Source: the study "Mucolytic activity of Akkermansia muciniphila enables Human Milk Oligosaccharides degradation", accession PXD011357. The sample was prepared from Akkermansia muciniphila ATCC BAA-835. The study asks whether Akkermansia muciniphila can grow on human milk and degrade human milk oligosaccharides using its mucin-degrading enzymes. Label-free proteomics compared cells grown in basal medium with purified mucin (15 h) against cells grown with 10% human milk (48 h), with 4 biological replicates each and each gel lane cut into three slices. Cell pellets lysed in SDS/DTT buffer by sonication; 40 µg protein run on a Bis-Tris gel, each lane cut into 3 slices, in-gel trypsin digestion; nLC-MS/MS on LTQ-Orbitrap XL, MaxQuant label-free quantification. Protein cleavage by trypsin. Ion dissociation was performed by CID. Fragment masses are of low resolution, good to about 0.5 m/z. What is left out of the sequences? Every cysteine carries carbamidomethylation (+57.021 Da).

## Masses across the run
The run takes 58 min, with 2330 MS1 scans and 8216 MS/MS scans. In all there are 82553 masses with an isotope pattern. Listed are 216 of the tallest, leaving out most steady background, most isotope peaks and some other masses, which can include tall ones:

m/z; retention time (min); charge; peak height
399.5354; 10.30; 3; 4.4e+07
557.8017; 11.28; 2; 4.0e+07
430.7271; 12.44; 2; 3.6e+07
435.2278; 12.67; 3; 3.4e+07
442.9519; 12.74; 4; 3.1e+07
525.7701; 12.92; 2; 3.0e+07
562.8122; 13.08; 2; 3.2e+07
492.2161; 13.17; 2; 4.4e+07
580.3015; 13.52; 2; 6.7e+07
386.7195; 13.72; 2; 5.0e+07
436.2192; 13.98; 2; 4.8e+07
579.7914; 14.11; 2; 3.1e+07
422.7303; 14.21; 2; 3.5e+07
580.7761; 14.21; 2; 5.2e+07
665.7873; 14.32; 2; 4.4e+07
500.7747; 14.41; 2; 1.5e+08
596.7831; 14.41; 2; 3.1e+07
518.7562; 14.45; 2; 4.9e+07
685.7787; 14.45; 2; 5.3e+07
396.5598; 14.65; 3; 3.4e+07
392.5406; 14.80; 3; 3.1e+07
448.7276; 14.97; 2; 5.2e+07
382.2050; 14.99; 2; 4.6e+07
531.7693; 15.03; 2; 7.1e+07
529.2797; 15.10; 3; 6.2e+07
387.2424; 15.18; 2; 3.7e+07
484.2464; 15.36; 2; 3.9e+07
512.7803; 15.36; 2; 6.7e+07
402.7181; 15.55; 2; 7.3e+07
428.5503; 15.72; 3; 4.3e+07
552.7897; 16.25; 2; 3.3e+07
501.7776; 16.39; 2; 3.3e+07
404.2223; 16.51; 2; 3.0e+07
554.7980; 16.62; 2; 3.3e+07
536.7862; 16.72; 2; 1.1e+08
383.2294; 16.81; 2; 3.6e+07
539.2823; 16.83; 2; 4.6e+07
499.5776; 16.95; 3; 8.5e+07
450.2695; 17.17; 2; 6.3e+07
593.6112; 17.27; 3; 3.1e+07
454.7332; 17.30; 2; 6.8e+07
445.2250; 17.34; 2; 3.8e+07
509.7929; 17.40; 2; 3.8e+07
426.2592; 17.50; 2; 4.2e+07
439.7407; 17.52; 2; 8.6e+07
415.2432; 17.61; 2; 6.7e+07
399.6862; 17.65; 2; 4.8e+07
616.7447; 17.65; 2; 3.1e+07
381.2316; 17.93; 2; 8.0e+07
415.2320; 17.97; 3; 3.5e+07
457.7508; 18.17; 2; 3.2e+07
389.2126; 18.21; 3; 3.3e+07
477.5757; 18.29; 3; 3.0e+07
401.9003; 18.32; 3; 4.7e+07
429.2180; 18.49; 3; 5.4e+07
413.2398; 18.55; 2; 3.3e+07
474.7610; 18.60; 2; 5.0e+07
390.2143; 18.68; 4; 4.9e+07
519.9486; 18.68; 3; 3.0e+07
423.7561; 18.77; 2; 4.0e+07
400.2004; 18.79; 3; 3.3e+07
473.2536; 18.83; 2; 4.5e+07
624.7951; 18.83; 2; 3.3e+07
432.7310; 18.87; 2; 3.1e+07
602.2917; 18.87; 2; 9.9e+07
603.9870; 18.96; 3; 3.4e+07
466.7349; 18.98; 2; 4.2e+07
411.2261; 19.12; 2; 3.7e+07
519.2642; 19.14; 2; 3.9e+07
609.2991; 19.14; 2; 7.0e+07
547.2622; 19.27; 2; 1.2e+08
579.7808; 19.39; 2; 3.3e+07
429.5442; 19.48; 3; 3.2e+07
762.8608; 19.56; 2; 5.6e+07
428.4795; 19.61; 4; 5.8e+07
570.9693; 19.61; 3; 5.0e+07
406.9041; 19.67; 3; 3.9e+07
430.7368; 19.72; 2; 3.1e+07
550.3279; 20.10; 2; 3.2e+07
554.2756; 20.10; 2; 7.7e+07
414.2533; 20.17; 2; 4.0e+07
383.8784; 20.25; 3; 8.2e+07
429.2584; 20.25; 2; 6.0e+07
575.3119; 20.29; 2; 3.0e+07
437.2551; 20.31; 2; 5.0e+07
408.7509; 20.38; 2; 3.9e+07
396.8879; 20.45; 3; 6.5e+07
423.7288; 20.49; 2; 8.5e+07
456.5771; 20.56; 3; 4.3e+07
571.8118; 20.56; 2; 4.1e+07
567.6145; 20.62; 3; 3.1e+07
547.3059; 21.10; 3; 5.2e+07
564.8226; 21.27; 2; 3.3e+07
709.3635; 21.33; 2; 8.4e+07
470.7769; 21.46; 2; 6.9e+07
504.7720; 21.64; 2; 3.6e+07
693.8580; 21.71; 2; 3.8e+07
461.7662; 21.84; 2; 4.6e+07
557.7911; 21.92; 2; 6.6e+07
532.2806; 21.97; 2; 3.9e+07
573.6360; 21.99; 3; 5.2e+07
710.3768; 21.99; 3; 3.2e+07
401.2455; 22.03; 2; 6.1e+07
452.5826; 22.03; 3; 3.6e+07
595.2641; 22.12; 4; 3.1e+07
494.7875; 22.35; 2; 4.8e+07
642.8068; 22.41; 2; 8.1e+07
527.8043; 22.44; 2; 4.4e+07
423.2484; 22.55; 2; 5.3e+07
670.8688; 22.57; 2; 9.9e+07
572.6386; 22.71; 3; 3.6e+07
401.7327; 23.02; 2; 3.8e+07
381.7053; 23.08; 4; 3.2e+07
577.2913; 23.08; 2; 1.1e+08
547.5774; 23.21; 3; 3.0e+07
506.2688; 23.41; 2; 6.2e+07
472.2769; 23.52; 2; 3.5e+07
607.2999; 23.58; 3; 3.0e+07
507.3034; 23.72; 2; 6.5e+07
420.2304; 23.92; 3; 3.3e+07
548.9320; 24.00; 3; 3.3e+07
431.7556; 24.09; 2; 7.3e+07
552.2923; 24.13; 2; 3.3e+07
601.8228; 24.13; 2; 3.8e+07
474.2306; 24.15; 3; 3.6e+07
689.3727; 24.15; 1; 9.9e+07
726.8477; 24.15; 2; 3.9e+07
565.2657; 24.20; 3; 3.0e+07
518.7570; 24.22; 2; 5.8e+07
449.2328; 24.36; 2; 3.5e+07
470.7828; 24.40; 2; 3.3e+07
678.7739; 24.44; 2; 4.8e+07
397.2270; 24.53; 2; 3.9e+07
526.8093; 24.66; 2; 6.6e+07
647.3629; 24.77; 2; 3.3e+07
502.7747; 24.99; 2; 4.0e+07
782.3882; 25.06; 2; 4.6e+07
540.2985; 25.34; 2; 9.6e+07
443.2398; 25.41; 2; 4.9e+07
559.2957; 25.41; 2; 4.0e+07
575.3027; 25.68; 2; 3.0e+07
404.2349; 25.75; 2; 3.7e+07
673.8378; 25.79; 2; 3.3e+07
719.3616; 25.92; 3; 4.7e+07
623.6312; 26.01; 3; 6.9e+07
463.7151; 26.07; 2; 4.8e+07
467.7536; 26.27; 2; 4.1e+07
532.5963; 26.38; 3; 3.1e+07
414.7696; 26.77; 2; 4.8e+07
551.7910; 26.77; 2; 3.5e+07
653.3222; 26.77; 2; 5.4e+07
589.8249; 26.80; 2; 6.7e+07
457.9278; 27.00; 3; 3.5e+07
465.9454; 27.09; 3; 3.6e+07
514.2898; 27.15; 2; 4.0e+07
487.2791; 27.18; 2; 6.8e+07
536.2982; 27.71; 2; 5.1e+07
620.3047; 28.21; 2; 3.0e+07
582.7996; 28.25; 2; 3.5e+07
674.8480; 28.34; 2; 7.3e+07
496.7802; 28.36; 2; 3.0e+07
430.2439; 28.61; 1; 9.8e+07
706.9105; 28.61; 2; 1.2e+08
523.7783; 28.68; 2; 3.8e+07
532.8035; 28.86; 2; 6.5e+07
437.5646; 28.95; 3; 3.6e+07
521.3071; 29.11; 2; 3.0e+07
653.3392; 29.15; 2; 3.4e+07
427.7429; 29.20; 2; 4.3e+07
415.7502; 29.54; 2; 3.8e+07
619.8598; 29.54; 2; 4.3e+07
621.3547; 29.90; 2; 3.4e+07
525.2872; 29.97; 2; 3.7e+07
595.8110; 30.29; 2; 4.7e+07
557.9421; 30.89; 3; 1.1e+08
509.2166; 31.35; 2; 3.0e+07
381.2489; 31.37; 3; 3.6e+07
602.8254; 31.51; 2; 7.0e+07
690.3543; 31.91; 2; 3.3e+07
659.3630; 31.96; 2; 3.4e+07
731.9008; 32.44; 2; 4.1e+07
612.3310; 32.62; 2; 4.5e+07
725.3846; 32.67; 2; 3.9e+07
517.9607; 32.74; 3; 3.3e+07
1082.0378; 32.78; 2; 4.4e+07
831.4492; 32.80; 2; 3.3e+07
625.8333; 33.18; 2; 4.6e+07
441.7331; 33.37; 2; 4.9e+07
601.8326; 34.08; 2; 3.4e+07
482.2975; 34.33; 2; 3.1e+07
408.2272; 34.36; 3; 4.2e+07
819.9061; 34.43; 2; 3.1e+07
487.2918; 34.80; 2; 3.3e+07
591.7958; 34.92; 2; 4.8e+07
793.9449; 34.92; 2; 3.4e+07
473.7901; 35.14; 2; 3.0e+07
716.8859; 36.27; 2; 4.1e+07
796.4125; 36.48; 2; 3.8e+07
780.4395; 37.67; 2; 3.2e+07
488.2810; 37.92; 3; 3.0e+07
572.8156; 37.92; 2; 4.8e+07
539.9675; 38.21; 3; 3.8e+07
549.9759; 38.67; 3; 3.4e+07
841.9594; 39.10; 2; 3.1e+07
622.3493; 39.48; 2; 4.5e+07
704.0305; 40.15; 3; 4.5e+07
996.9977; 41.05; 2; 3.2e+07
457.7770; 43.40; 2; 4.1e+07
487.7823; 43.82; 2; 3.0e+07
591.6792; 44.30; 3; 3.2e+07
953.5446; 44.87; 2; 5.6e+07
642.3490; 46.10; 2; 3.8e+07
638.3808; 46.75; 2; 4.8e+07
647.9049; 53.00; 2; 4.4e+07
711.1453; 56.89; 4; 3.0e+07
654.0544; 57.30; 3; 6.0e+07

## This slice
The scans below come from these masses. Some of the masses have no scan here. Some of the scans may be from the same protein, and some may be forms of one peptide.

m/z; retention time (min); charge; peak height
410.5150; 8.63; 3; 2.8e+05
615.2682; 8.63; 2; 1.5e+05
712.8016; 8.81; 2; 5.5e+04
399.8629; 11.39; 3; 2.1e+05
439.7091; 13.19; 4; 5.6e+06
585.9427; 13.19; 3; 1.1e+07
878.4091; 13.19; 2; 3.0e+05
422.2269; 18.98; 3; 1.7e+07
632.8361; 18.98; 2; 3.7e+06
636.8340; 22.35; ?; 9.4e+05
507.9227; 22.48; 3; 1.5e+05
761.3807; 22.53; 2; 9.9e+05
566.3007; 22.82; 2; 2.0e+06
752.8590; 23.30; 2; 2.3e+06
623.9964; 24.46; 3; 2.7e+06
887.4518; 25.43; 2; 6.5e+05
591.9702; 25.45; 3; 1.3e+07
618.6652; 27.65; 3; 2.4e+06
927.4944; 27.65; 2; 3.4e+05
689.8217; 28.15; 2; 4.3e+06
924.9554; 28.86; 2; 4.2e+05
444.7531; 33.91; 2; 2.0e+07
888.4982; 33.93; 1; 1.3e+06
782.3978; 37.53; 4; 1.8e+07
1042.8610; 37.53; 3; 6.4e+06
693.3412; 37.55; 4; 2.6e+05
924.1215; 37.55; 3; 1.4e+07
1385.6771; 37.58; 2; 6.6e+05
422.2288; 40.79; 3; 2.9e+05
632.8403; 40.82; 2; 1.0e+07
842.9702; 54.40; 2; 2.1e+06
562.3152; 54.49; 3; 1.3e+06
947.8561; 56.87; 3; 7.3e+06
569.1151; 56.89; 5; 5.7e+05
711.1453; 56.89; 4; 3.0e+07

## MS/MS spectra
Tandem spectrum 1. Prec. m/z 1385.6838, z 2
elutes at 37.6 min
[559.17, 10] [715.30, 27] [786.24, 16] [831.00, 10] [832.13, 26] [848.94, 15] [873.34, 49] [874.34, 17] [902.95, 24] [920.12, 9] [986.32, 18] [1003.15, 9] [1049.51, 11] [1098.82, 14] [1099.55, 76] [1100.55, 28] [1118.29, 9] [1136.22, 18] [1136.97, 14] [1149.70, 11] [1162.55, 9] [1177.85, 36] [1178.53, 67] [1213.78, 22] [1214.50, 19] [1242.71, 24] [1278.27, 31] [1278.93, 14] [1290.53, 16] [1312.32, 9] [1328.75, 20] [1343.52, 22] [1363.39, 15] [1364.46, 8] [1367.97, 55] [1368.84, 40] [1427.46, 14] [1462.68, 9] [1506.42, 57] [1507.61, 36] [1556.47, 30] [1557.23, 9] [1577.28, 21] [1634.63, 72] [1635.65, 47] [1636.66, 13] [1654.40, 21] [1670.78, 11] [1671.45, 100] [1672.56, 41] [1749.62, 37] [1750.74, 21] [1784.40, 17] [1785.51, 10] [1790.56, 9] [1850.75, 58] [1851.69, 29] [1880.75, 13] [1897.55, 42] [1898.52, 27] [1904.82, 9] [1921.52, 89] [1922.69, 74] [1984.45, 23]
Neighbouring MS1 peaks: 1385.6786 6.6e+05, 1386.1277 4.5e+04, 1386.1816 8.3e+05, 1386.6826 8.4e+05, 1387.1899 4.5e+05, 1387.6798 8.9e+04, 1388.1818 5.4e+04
Suggested sequence: NTAEGYNVATDKYEDLLSAGVVDPTK (99%)
From: Chaperonin GroEL (groEL, B2UKV8)
Labelled peaks:
- y5, 559.17
- y7 +GV, 715.30
- y8 +A, 786.24
- y9 +S, 873.34
- y10 +L, 986.32
- y11 +L, 1099.55
- y12 +D, 1214.50
- y13 +E, 1343.52
- y14 +Y, 1506.42
- y15 +K, 1634.63
- y16 +D, 1749.62
- y17 +T, 1850.75
- y18 +A, 1921.52
- y21++ +YNV, 1149.70
- y22++ +G, 1178.53
- y23++ +E, 1242.71
- y24++ +A, 1278.27
- y25++ +T, 1328.75
- b8, 848.94
- b9 +A, 920.12
- b11 +TD, 1136.22
- b13 +KY, 1427.46
- b14 +E, 1556.47
- b15 +D, 1671.45
- b16 +L, 1784.40
- b17 +L, 1897.55
- y18-NH3, 1904.82
- b8-H2O, 831.00
- b8-NH3, 832.13
- b10-H2O, 1003.15
- b11-H2O, 1118.29
- b15-NH3, 1654.40
- b17-NH3, 1880.75
- y9 isotope, 874.34
- y11 isotope, 1100.55
- y14 isotope, 1507.61
- y15 isotope, 1635.65
- b15 isotope, 1672.56
- y16 isotope, 1750.74
- b16 isotope, 1785.51
- y17 isotope, 1851.69
- b17 isotope, 1898.52
- y18 isotope, 1922.69

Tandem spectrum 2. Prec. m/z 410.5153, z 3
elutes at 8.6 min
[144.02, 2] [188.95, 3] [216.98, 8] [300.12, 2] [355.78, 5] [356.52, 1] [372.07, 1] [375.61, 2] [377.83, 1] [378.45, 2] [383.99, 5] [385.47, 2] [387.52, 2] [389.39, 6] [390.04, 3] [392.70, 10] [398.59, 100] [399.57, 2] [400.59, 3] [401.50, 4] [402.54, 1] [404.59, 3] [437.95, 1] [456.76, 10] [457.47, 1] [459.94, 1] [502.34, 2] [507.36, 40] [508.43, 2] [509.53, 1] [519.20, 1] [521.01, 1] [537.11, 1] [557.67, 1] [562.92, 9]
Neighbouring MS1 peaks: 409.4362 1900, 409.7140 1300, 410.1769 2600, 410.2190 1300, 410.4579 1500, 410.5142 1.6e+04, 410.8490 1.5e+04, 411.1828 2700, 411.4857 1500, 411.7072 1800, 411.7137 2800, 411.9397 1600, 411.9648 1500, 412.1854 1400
Suggested sequence: DTTSDYDREK (90%)
From: Chaperonin GroEL (groEL, B2UKV8)
Labelled peaks:
- y5++, 355.78
- y7++ +SD, 456.76
- y8++ +T, 507.36
- b2 +DT, 216.98
- b3-H2O, 300.12
- a2, 188.95

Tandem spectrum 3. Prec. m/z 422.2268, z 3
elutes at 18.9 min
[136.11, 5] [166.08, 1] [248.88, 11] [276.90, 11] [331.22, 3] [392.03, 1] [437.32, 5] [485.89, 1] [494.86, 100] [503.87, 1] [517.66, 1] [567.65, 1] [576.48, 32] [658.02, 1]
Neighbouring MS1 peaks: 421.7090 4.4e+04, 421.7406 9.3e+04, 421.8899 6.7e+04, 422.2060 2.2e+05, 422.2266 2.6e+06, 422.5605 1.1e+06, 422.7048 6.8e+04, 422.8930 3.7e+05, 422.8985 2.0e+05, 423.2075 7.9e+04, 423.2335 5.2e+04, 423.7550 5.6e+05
Suggested sequence: LYDGSVIADRR (99%)
From: Peptidase M42 family protein (Amuc_0867, B2UQG5)
Labelled peaks:
- y2 +RR, 331.22
- y8++, 437.32
- y9++ +D, 494.86
- y10++ +Y, 576.48
- b2 +LY, 276.90
- a2, 248.88
- Y immonium, 136.11

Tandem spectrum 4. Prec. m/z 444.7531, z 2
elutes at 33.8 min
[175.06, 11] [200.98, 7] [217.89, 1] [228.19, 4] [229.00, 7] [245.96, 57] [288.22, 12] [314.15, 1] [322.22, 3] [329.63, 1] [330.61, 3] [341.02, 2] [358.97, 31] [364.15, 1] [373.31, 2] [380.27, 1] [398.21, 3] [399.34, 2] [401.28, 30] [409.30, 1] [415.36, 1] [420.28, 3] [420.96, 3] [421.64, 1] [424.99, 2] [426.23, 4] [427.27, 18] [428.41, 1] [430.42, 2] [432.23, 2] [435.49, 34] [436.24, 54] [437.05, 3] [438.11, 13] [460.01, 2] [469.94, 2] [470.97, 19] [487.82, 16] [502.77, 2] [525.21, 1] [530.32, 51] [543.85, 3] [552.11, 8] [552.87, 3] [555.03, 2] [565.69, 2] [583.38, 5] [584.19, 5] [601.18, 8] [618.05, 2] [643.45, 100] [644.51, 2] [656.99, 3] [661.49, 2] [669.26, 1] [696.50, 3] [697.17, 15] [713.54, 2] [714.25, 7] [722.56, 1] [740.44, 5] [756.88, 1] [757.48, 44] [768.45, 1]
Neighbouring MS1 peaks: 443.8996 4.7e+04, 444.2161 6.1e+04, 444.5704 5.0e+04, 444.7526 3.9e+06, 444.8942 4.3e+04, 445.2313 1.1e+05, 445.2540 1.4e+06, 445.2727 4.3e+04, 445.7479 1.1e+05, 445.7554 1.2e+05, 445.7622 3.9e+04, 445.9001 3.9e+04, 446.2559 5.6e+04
Suggested sequence: MNLELLR (99%)
From: Peptidase M42 family protein (Amuc_0867, B2UQG5)
Labelled peaks:
- y1 +R, 175.06
- y2 +L, 288.22
- y3 +L, 401.28
- y4 +E, 530.32
- y5 +L, 643.45
- y5++, 322.22
- y6 +N, 757.48
- b2 +MN, 245.96
- b3 +L, 358.97
- b5 +EL, 601.18
- b6 +L, 714.25
- y6-NH3, 740.44
- b2-NH3, 229.00
- b3-H2O, 341.02
- b4-NH3, 470.97
- b5-H2O, 583.38
- b6-NH3, 697.17
- parent-H2O++, 435.49
- y5 isotope, 644.51

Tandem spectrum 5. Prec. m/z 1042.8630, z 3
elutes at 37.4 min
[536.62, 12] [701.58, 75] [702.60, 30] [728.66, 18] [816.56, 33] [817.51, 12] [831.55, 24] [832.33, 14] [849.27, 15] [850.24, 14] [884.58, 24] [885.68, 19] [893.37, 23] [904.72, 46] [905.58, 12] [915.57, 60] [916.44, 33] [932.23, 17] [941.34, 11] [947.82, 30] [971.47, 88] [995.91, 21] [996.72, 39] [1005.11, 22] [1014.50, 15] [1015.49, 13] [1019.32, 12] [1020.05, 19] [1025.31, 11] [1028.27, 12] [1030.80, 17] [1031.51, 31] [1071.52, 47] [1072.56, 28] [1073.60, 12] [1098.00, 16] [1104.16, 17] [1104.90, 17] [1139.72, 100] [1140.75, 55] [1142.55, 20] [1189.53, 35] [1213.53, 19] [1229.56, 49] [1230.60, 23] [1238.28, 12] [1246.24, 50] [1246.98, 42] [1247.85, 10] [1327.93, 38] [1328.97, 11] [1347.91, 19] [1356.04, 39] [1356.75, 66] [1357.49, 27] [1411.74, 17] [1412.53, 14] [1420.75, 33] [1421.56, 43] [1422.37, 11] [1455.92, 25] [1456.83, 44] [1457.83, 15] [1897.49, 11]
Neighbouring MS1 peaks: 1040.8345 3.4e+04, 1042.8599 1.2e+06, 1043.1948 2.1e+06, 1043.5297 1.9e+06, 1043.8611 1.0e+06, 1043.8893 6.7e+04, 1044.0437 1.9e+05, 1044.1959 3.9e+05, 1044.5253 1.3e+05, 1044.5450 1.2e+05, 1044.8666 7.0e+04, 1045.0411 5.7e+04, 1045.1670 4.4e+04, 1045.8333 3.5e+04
Against scan 1, the neutral mass is about 356.21 Da heavier. The peaks in common include that scan's b8. Shifted by that mass: that scan's y5 to 915.57 (y8 here), y7 to 1071.52 (y10 here), y8 to 1142.55 (y11 here), y9 to 1229.56 (y12 here), y11 to 1455.92 (y14 here).
Suggested sequence: NTAEGYNVATDKYEDLLSAGVVDPTKVTR (99%)
From: Chaperonin GroEL (groEL, B2UKV8)
Labelled peaks:
- y6, 701.58
- y7 +D, 816.56
- y8 +V, 915.57
- y9 +V, 1014.50
- y10 +G, 1071.52
- y10++, 536.62
- y11 +A, 1142.55
- y12 +S, 1229.56
- y14 +LL, 1455.92
- y14++, 728.66
- y17++ +YED, 932.23
- y18++ +K, 995.91
- y20++ +TD, 1104.16
- y21++ +A, 1139.72
- y22++ +V, 1189.53
- y23++ +N, 1246.24
- y24++ +Y, 1327.93
- y25++ +G, 1356.04
- y25+++, 904.72
- y26++ +E, 1420.75
- y26+++, 947.82
- y27+++ +A, 971.47
- y28+++ +T, 1005.11
- b8, 849.27
- b16++, 893.37
- b23++, 1213.53
- y26-H2O++, 1411.74
- y23+++ or b8-H2O, 831.55
- b21-NH3++ or b21-H2O++, 1098.00
- y6 isotope, 702.60
- y7 isotope, 817.51
- y8 isotope, 916.44
- y10 isotope, 1072.56
- y12 isotope, 1230.60

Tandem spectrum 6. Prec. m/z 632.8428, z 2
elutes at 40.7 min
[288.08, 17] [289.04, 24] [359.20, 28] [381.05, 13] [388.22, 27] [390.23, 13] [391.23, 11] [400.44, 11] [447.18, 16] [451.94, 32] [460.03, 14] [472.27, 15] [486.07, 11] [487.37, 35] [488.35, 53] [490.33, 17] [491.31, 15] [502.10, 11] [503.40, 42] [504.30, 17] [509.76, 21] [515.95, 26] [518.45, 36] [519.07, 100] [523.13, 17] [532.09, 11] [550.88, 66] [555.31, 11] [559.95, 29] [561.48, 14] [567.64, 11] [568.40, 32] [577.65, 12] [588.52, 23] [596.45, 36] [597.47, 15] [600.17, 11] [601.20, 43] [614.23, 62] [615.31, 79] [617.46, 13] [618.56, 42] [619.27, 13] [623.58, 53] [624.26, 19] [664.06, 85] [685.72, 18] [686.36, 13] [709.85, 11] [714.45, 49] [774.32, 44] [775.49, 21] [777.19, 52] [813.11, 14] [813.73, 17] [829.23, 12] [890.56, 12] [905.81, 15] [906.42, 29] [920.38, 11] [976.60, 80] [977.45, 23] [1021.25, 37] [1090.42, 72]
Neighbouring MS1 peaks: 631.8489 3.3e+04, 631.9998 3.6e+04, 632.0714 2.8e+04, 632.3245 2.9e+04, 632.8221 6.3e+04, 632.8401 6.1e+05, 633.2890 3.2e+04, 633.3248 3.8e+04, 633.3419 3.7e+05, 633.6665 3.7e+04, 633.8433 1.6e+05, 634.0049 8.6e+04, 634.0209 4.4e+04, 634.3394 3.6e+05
Suggested sequence: AGCYVLIEALR (99%)
From: Peptidase M42 family protein (Amuc_0867, B2UQG5)
Labelled peaks:
- y2 +LR, 288.08
- y3 +A, 359.20
- y4 +E, 488.35
- y5 +I, 601.20
- y6 +L, 714.45
- y8 +YV, 976.60
- b3 +AGC, 289.04
- b4 +Y, 451.94
- b6 +VL, 664.06
- b7 +I, 777.19
- b8 +E, 906.42
- b10 +AL, 1090.42
- parent-H2O++, 623.58

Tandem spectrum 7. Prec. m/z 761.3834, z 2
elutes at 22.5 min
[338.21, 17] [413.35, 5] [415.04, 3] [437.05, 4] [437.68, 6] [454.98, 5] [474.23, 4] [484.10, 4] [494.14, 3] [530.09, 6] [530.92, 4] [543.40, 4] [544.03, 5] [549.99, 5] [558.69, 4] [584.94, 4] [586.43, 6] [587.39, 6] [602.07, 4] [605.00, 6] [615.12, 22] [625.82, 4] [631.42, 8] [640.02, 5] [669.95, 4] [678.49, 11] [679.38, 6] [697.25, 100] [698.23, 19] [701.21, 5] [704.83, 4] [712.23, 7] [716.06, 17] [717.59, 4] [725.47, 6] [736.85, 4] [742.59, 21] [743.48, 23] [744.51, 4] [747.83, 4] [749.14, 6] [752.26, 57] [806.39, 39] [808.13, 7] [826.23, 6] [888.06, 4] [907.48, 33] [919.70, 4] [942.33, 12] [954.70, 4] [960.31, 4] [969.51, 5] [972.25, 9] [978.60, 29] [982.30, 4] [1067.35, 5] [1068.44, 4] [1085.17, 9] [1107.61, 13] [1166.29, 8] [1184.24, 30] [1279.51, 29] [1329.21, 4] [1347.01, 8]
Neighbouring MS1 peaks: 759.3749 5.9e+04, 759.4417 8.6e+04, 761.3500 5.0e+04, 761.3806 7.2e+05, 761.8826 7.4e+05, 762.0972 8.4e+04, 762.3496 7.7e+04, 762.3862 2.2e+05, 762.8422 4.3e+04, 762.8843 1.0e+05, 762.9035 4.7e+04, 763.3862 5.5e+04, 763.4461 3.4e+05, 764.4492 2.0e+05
Suggested sequence: LEGDEATGAQIVYR (99%)
From: Chaperonin GroEL (groEL, B2UKV8)
Labelled peaks:
- y2 +YR, 338.21
- y3 +V, 437.05
- y5 +QI, 678.49
- y7 +GA, 806.39
- y8 +T, 907.48
- y9 +A, 978.60
- y10 +E, 1107.61
- y12 +GD, 1279.51
- y13++ +E, 704.83
- b4, 415.04
- b5 +E, 544.03
- b6 +A, 615.12
- b7 +T, 716.06
- b10 +GAQ, 972.25
- y12-H2O++, 631.42
- b9-H2O, 826.23
- b11-H2O, 1067.35
- b12-H2O, 1166.29
- parent-H2O++, 752.26
- y5 isotope, 679.38

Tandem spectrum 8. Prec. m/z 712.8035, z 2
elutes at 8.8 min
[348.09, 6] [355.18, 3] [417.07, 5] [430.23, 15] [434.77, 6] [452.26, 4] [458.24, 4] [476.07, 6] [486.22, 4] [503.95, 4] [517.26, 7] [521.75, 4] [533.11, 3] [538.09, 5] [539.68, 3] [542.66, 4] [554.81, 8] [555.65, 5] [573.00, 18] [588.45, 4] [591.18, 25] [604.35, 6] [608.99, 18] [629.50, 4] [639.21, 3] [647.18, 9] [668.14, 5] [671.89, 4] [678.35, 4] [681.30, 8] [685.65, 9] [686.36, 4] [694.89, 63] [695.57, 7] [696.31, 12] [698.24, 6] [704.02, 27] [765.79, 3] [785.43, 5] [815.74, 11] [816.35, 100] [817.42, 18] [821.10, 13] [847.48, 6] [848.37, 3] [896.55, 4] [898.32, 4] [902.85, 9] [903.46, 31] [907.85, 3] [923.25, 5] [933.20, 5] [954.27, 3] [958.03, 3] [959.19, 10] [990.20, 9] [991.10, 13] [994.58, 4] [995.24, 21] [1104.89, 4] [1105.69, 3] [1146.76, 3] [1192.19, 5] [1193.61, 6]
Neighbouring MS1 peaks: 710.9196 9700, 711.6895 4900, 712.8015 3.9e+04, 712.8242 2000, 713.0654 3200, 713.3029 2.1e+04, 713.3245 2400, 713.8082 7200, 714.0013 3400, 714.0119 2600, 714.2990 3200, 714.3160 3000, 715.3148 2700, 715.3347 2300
Suggested sequence: MTDSSSPDSSPASR (99%)
From: Lipid A biosynthesis acyltransferase (CXT95_04095, A0AAX0WKJ9)
Labelled peaks:
- y4, 430.23
- y5 +S, 517.26
- y6 +S, 604.35
- y8 +PD, 816.35
- y9 +S, 903.46
- y10 +S, 990.20
- y13++ +TDS, 647.18
- b3 +MTD, 348.09
- b6 +SSS, 608.99
- b8 +PD, 821.10
- b10 +SS, 995.24
- b4-H2O, 417.07
- b5-H2O, 503.95
- b6-H2O, 591.18
- parent-H2O++, 704.02
- y8 isotope, 817.42

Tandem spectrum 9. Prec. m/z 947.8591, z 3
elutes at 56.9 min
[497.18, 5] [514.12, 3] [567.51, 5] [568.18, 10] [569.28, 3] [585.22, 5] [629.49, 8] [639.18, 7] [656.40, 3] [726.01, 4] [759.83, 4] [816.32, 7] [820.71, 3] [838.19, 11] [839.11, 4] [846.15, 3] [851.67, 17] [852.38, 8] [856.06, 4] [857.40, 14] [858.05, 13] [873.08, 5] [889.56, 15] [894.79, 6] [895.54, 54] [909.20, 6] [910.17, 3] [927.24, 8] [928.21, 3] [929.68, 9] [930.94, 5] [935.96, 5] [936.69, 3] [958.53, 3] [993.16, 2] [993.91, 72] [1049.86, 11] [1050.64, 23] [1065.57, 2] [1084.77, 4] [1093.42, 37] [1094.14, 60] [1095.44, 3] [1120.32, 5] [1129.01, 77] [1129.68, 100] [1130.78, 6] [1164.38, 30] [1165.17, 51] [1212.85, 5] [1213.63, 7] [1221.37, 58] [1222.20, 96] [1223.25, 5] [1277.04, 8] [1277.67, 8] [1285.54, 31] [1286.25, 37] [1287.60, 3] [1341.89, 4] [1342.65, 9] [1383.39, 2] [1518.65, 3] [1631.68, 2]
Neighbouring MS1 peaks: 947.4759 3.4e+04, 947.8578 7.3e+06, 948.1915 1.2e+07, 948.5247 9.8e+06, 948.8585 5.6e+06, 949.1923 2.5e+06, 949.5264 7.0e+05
Suggested sequence: SALQNAASIAGLLLTTECVIADKPEKK (90%)
From: Chaperonin GroEL (groEL, B2UKV8)
Labelled peaks:
- y5, 629.49
- y13, 1518.65
- y13++, 759.83
- y14 +L, 1631.68
- y15++ +L, 873.08
- y16++ +L, 929.68
- y18++ +AG, 993.91
- y20++ +SI, 1093.42
- y21++ +A, 1129.01
- y22++ +A, 1164.38
- y23++ +N, 1221.37
- y24++ +Q, 1285.54
- y24+++, 857.40
- y25++ +L, 1342.65
- y25+++, 895.54
- b6, 585.22
- b7 +A, 656.40
- b10 +SIA, 927.24
- b21++, 1049.86
- y24-H2O+++, 851.67
- b5-NH3, 497.18
- b6-NH3, 568.18
- y25-H2O+++ or y25-NH3+++, 889.56
- b6-NH3 isotope, 569.28
- b10 isotope, 928.21

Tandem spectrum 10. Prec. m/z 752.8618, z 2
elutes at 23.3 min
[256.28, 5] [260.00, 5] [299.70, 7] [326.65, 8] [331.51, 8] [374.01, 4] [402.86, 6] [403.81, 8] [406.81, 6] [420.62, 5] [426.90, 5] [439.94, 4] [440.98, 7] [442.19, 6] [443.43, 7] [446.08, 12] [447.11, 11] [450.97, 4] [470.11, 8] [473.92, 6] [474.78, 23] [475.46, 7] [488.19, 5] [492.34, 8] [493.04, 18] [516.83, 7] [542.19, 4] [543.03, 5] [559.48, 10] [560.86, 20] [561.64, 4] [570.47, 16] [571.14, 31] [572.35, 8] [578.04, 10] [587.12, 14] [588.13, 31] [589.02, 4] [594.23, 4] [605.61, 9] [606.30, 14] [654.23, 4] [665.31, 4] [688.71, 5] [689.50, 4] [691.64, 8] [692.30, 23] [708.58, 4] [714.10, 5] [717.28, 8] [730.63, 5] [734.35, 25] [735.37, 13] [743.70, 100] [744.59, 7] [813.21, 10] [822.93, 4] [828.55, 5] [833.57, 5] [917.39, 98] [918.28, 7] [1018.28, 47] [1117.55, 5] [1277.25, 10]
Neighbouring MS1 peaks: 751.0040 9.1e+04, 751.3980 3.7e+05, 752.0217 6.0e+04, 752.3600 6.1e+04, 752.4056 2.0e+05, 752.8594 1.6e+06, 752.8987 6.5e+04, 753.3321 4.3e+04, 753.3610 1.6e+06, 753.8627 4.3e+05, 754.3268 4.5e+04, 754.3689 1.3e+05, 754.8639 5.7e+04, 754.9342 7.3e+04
Suggested sequence: QVCVTPGAPGFEDK (90%)
From: Peptidase M42 family protein (Amuc_0867, B2UQG5)
Labelled peaks:
- y6, 692.30
- y9 +PGA, 917.39
- y10 +T, 1018.28
- y11 +V, 1117.55
- y11++, 559.48
- y12 +C, 1277.25
- y13++ +V, 688.71
- b5, 588.13
- b8 +PGA, 813.21
- y3-NH3, 374.01
- y5-NH3, 578.04
- b4-NH3, 470.11
- b5-NH3, 571.14
- parent-H2O++, 743.70
- b5 isotope, 589.02
- y9 isotope, 918.28

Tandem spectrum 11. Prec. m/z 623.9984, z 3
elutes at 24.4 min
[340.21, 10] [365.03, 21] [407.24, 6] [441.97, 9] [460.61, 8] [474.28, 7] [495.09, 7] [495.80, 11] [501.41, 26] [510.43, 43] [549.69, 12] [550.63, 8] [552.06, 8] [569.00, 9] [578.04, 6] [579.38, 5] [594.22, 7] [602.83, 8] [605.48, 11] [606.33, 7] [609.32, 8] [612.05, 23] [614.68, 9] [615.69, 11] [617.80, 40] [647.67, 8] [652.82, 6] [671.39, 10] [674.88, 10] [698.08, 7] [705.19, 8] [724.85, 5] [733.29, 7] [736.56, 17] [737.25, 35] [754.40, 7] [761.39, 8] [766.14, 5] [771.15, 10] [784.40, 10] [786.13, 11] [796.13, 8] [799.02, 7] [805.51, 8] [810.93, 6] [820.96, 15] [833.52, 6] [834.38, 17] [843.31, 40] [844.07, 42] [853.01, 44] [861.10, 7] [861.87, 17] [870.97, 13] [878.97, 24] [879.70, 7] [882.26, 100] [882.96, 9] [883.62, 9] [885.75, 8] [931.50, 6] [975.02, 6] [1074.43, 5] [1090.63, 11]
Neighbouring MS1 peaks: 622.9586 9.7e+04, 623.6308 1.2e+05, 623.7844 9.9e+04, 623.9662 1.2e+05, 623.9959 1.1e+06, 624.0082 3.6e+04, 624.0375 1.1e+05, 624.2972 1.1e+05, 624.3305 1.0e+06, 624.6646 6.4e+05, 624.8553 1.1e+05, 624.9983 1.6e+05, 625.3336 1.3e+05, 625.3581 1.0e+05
Suggested sequence: LAGGVAVIHVGAATETEM[+15.9949]K (90%)
From: Chaperonin GroEL (groEL, B2UKV8)
Labelled peaks:
- y6, 754.40
- y14++, 737.25
- y17++ +GGV, 843.31
- y18++ +A, 878.97
- b14++, 609.32

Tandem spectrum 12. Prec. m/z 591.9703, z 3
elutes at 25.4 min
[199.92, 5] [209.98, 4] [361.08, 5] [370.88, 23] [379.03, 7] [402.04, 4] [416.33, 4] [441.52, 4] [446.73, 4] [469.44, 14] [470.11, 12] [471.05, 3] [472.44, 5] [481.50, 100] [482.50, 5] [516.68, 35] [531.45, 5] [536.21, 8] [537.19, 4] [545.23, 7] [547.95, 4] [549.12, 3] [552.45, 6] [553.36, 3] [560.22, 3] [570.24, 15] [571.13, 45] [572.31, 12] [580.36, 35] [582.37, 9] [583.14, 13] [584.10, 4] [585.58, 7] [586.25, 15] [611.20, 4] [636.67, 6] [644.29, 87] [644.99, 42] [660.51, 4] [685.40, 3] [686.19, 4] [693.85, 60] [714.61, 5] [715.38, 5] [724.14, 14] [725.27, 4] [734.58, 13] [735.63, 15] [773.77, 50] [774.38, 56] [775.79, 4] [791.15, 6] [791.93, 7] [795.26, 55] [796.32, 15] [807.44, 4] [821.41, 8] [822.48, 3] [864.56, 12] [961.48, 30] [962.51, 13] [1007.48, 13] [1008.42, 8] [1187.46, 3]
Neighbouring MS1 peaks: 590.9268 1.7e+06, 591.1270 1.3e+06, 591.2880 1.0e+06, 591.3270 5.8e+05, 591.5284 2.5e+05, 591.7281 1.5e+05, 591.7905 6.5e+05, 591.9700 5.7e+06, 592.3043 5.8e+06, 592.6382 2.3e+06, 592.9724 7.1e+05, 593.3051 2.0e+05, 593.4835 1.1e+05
Suggested sequence: QVCVTPGAPGFEDKIR (99%)
From: Peptidase M42 family protein (Amuc_0867, B2UQG5)
Labelled peaks:
- y3 +KIR, 416.33
- y4 +D, 531.45
- y5 +E, 660.51
- y6 +F, 807.44
- y7 +G, 864.56
- y8 +P, 961.48
- y8++, 481.50
- y10++ +GA, 545.23
- y12++ +TP, 644.29
- y13++ +V, 693.85
- y14++ +C, 774.38
- b6, 685.40
- b4-NH3, 470.11
- b5-H2O, 570.24
- b9-H2O++, 446.73
- y9++ or y14+++, 516.68
- parent-H2O+++, 586.25
- b4-NH3 isotope, 471.05
- y8 isotope, 962.51

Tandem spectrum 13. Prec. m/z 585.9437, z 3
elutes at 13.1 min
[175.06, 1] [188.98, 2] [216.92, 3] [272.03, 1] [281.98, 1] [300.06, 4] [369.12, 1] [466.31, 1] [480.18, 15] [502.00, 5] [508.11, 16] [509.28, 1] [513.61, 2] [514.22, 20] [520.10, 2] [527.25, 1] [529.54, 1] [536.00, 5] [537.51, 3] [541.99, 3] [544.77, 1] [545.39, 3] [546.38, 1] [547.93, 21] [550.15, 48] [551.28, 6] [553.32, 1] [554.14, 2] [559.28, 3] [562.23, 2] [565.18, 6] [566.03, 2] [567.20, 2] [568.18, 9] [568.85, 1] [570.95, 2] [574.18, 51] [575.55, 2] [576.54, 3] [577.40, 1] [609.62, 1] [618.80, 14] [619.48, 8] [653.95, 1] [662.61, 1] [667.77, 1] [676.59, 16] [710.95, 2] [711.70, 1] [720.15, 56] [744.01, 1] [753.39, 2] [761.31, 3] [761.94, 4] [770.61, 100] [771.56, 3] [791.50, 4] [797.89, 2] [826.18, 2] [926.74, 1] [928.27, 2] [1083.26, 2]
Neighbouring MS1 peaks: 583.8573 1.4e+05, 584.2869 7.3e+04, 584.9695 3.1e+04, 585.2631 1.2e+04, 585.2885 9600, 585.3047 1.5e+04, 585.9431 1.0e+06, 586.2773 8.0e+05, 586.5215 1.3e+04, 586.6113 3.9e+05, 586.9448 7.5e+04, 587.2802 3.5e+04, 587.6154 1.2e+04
Compared with scan 2, the neutral mass is about 526.29 Da heavier. Shifted by that mass, divided by the ion's charge: scan 2's y5++ to 618.80 (y9++ here), y7++ to 720.15 (y11++ here), y8++ to 770.61 (y12++ here).
Suggested sequence: DTTSDYDREKLQER (99%)
From: Chaperonin GroEL (groEL, B2UKV8)
Labelled peaks:
- y4, 545.39
- y7++ +REK, 480.18
- y8++ +D, 537.51
- y9++ +Y, 618.80
- y10++ +D, 676.59
- y11++ +S, 720.15
- y12++ +T, 770.61
- y12+++, 514.22
- y13+++ +T, 547.93
- b9, 1083.26
- b13++, 791.50
- y11-H2O++, 710.95
- y12-H2O+++, 508.11
- b3-H2O, 300.06
- a2, 188.98
- y4 isotope, 546.38

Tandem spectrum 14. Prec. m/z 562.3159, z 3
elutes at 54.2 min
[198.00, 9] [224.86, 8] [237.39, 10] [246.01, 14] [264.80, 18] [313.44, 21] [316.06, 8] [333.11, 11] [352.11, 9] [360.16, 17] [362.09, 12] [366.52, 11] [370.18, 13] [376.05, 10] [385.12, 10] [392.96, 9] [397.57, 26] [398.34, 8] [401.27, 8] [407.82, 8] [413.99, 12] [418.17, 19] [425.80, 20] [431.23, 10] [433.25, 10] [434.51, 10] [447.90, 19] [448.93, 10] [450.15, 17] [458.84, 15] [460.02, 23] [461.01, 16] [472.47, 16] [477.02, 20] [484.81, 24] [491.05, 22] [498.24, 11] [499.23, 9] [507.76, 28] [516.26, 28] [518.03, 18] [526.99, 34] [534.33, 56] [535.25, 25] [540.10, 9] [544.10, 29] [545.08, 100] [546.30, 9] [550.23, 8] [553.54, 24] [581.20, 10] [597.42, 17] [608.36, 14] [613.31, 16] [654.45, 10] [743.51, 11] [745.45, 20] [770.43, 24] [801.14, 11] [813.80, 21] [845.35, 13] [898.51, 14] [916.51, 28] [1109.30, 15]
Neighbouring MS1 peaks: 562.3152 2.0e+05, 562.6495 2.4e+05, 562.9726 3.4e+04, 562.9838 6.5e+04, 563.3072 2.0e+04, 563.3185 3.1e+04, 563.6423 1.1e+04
Suggested sequence: DFIIQEVAPLVDAVR (90%)
From: Peptidase M42 family protein (Amuc_0867, B2UQG5)
Labelled peaks:
- y10++, 534.33
- b3 +DFI, 376.05
- b7, 845.35
- b8 +A, 916.51
- b8++, 458.84
- b11++ +PLV, 613.31

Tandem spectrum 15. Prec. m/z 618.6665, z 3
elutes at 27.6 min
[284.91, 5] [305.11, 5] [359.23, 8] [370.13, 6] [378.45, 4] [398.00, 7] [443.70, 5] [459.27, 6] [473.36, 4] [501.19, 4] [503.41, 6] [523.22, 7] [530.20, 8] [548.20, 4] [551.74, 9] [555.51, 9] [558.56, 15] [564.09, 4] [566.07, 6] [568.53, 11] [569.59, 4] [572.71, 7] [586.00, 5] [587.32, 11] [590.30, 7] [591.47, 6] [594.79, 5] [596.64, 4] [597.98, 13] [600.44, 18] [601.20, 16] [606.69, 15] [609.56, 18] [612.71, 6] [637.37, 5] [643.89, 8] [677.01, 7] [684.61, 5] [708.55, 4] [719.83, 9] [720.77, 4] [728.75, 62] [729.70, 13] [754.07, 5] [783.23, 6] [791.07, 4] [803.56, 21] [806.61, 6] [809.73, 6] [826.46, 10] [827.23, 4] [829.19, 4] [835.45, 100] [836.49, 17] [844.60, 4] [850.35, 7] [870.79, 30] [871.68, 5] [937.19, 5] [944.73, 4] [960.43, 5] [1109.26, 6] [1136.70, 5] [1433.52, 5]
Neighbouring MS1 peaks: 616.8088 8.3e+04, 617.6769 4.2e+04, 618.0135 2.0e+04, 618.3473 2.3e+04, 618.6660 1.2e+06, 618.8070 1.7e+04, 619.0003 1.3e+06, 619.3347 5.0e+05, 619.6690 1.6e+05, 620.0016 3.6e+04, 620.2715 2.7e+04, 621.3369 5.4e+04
Compared with scan 11, the neutral mass is about 16.00 Da lighter. Shared peaks include scan 11's b14++. Shifted by that mass, divided by the ion's charge: scan 11's y17++ to 835.45, y18++ to 870.79.
Suggested sequence: LAGGVAVIHVGAATETEMK (99%)
From: Chaperonin GroEL (groEL, B2UKV8)
Labelled peaks:
- y5, 637.37
- y11++, 587.32
- y12++ +I, 643.89
- y14++ +AV, 728.75
- y17++ +GGV, 835.45
- y18++ +A, 870.79
- b7, 568.53
- b10++ +IHV, 459.27
- b12++ +GA, 523.22
- b13++ +A, 558.56
- b14++ +T, 609.56
- y14-H2O++, 719.83
- y17-H2O++, 826.46
- b14-H2O++, 600.44
- b7 isotope, 569.59

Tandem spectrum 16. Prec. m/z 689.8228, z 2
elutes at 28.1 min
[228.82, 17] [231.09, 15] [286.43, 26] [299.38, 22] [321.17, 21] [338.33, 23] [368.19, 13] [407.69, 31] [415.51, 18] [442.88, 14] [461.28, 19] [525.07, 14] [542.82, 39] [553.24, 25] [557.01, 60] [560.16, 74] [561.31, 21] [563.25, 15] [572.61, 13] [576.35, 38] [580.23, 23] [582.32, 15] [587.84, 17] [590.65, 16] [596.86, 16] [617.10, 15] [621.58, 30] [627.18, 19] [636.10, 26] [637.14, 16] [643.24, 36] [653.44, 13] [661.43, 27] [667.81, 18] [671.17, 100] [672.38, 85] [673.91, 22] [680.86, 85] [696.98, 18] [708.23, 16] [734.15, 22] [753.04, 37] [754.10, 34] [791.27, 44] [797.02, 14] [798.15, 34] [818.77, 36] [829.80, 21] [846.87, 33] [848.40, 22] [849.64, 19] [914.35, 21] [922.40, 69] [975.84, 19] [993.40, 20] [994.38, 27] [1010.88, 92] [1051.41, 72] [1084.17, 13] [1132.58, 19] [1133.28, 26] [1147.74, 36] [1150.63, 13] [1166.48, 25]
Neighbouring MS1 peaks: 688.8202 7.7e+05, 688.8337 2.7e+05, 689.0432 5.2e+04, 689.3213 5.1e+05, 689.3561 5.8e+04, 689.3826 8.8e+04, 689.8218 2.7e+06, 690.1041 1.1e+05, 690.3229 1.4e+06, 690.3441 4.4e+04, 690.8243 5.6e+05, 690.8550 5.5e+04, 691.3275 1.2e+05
Suggested sequence: DLVEMGDCVNVK (99%)
From: Peptidase M42 family protein (Amuc_0867, B2UQG5)
Labelled peaks:
- y6, 734.15
- y7 +G, 791.27
- y8 +M, 922.40
- y9 +E, 1051.41
- y10 +V, 1150.63
- b10, 1133.28
- b6-H2O, 627.18
- parent-H2O++, 680.86

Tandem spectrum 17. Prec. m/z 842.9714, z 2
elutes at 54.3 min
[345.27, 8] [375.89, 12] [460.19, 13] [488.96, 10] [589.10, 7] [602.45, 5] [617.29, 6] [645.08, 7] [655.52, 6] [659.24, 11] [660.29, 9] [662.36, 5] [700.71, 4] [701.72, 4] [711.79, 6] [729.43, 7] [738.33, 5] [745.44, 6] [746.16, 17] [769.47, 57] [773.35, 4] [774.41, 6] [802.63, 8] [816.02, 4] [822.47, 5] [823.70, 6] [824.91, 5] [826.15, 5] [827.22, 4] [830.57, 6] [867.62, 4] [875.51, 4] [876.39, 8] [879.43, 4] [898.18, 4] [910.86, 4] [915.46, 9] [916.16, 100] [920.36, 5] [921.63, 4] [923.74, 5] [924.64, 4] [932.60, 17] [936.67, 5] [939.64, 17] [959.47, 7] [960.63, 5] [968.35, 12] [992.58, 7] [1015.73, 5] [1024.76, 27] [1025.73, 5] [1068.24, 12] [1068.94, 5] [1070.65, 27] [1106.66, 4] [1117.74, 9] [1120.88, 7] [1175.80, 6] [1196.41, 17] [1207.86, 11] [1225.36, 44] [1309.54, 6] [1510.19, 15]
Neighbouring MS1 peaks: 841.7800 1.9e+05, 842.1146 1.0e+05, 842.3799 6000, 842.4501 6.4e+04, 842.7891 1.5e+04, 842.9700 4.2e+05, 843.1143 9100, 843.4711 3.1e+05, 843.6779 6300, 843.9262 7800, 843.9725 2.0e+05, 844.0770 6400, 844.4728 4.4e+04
Suggested sequence: DFIIQEVAPLVDAVR (99%)
From: Peptidase M42 family protein (Amuc_0867, B2UQG5)
Labelled peaks:
- y4, 460.19
- y7 +PLV, 769.47
- y10 +EVA, 1068.24
- y11 +Q, 1196.41
- y12 +I, 1309.54
- y13++ +I, 711.79
- b3 +DFI, 375.89
- b4 +I, 488.96
- b5 +Q, 617.29
- b6 +E, 746.16
- b8 +VA, 916.16
- b11 +PLV, 1225.36
- b8-H2O, 898.18
- a5, 589.10

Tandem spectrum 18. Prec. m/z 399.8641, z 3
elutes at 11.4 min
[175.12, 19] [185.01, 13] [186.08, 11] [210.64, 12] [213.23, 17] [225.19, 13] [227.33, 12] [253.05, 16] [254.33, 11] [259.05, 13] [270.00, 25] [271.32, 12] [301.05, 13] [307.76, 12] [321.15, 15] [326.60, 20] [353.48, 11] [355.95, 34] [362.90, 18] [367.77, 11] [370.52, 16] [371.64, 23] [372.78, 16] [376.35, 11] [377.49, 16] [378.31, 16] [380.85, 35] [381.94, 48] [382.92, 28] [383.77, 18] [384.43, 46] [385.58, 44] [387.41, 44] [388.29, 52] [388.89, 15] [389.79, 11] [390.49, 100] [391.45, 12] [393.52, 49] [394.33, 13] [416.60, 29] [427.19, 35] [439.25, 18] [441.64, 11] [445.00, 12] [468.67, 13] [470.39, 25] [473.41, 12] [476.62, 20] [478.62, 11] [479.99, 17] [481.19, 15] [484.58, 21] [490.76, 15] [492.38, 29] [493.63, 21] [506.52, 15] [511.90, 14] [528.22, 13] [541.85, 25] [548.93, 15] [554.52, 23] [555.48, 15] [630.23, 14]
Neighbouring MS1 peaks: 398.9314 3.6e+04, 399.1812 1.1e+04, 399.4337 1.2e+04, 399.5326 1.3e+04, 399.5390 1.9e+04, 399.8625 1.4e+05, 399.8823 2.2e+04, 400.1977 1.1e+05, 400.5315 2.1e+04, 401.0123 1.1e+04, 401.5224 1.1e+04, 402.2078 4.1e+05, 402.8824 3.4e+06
Suggested sequence: no confident match

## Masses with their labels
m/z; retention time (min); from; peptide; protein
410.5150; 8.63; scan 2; DTTSDYDREK; groEL
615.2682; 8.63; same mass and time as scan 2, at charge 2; DTTSDYDREK; groEL
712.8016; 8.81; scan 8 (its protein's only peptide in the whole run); MTDSSSPDSSPASR; Lipid A biosynthesis acyltransferase (A0AAX0WKJ9) (rests on one peptide)
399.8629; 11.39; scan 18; no label; -
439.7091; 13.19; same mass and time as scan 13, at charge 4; DTTSDYDREKLQER; groEL
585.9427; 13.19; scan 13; DTTSDYDREKLQER; groEL
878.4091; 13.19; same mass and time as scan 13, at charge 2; DTTSDYDREKLQER; groEL
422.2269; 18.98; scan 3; LYDGSVIADRR; Peptidase M42 family protein (B2UQG5)
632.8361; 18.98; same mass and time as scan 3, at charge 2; LYDGSVIADRR; Peptidase M42 family protein (B2UQG5)
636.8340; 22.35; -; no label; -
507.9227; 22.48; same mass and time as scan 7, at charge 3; LEGDEATGAQIVYR; groEL
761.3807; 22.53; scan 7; LEGDEATGAQIVYR; groEL
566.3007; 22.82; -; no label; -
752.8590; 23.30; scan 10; QVCVTPGAPGFEDK; Peptidase M42 family protein (B2UQG5)
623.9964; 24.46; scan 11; LAGGVAVIHVGAATETEM[+15.9949]K; groEL
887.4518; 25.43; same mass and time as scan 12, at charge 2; QVCVTPGAPGFEDKIR; Peptidase M42 family protein (B2UQG5)
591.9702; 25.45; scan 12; QVCVTPGAPGFEDKIR; Peptidase M42 family protein (B2UQG5)
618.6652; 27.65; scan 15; LAGGVAVIHVGAATETEMK; groEL
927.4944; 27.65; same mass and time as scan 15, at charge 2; LAGGVAVIHVGAATETEMK; groEL
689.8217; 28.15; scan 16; DLVEMGDCVNVK; Peptidase M42 family protein (B2UQG5)
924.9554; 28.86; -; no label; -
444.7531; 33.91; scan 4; MNLELLR; Peptidase M42 family protein (B2UQG5)
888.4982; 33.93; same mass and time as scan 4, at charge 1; MNLELLR; Peptidase M42 family protein (B2UQG5)
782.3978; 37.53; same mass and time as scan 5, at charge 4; NTAEGYNVATDKYEDLLSAGVVDPTKVTR; groEL
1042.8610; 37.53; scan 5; NTAEGYNVATDKYEDLLSAGVVDPTKVTR; groEL
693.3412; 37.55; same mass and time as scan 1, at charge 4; NTAEGYNVATDKYEDLLSAGVVDPTK; groEL
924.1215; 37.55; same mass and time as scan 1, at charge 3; NTAEGYNVATDKYEDLLSAGVVDPTK; groEL
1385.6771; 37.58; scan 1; NTAEGYNVATDKYEDLLSAGVVDPTK; groEL
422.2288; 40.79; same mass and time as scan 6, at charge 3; AGCYVLIEALR; Peptidase M42 family protein (B2UQG5)
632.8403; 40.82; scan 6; AGCYVLIEALR; Peptidase M42 family protein (B2UQG5)
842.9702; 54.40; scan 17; DFIIQEVAPLVDAVR; Peptidase M42 family protein (B2UQG5)
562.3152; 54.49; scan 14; DFIIQEVAPLVDAVR; Peptidase M42 family protein (B2UQG5)
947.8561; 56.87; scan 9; SALQNAASIAGLLLTTECVIADKPEKK; groEL
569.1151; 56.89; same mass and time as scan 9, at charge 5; SALQNAASIAGLLLTTECVIADKPEKK; groEL
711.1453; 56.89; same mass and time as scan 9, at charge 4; SALQNAASIAGLLLTTECVIADKPEKK; groEL

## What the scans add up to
- Scans 1, 2, 5, 7, 9, 11, 13 and 15: 7 peptides of Chaperonin GroEL (groEL, B2UKV8). These scans cover residues 354-367, 371-389, 430-443 and 472-527 of its 550 residues.
- Scans 3, 4, 6, 10, 12, 14, 16 and 17: 7 peptides of Peptidase M42 family protein (Amuc_0867, B2UQG5). These scans cover residues 1-38, 158-169, 175-185 and 256-266 of its 382 residues.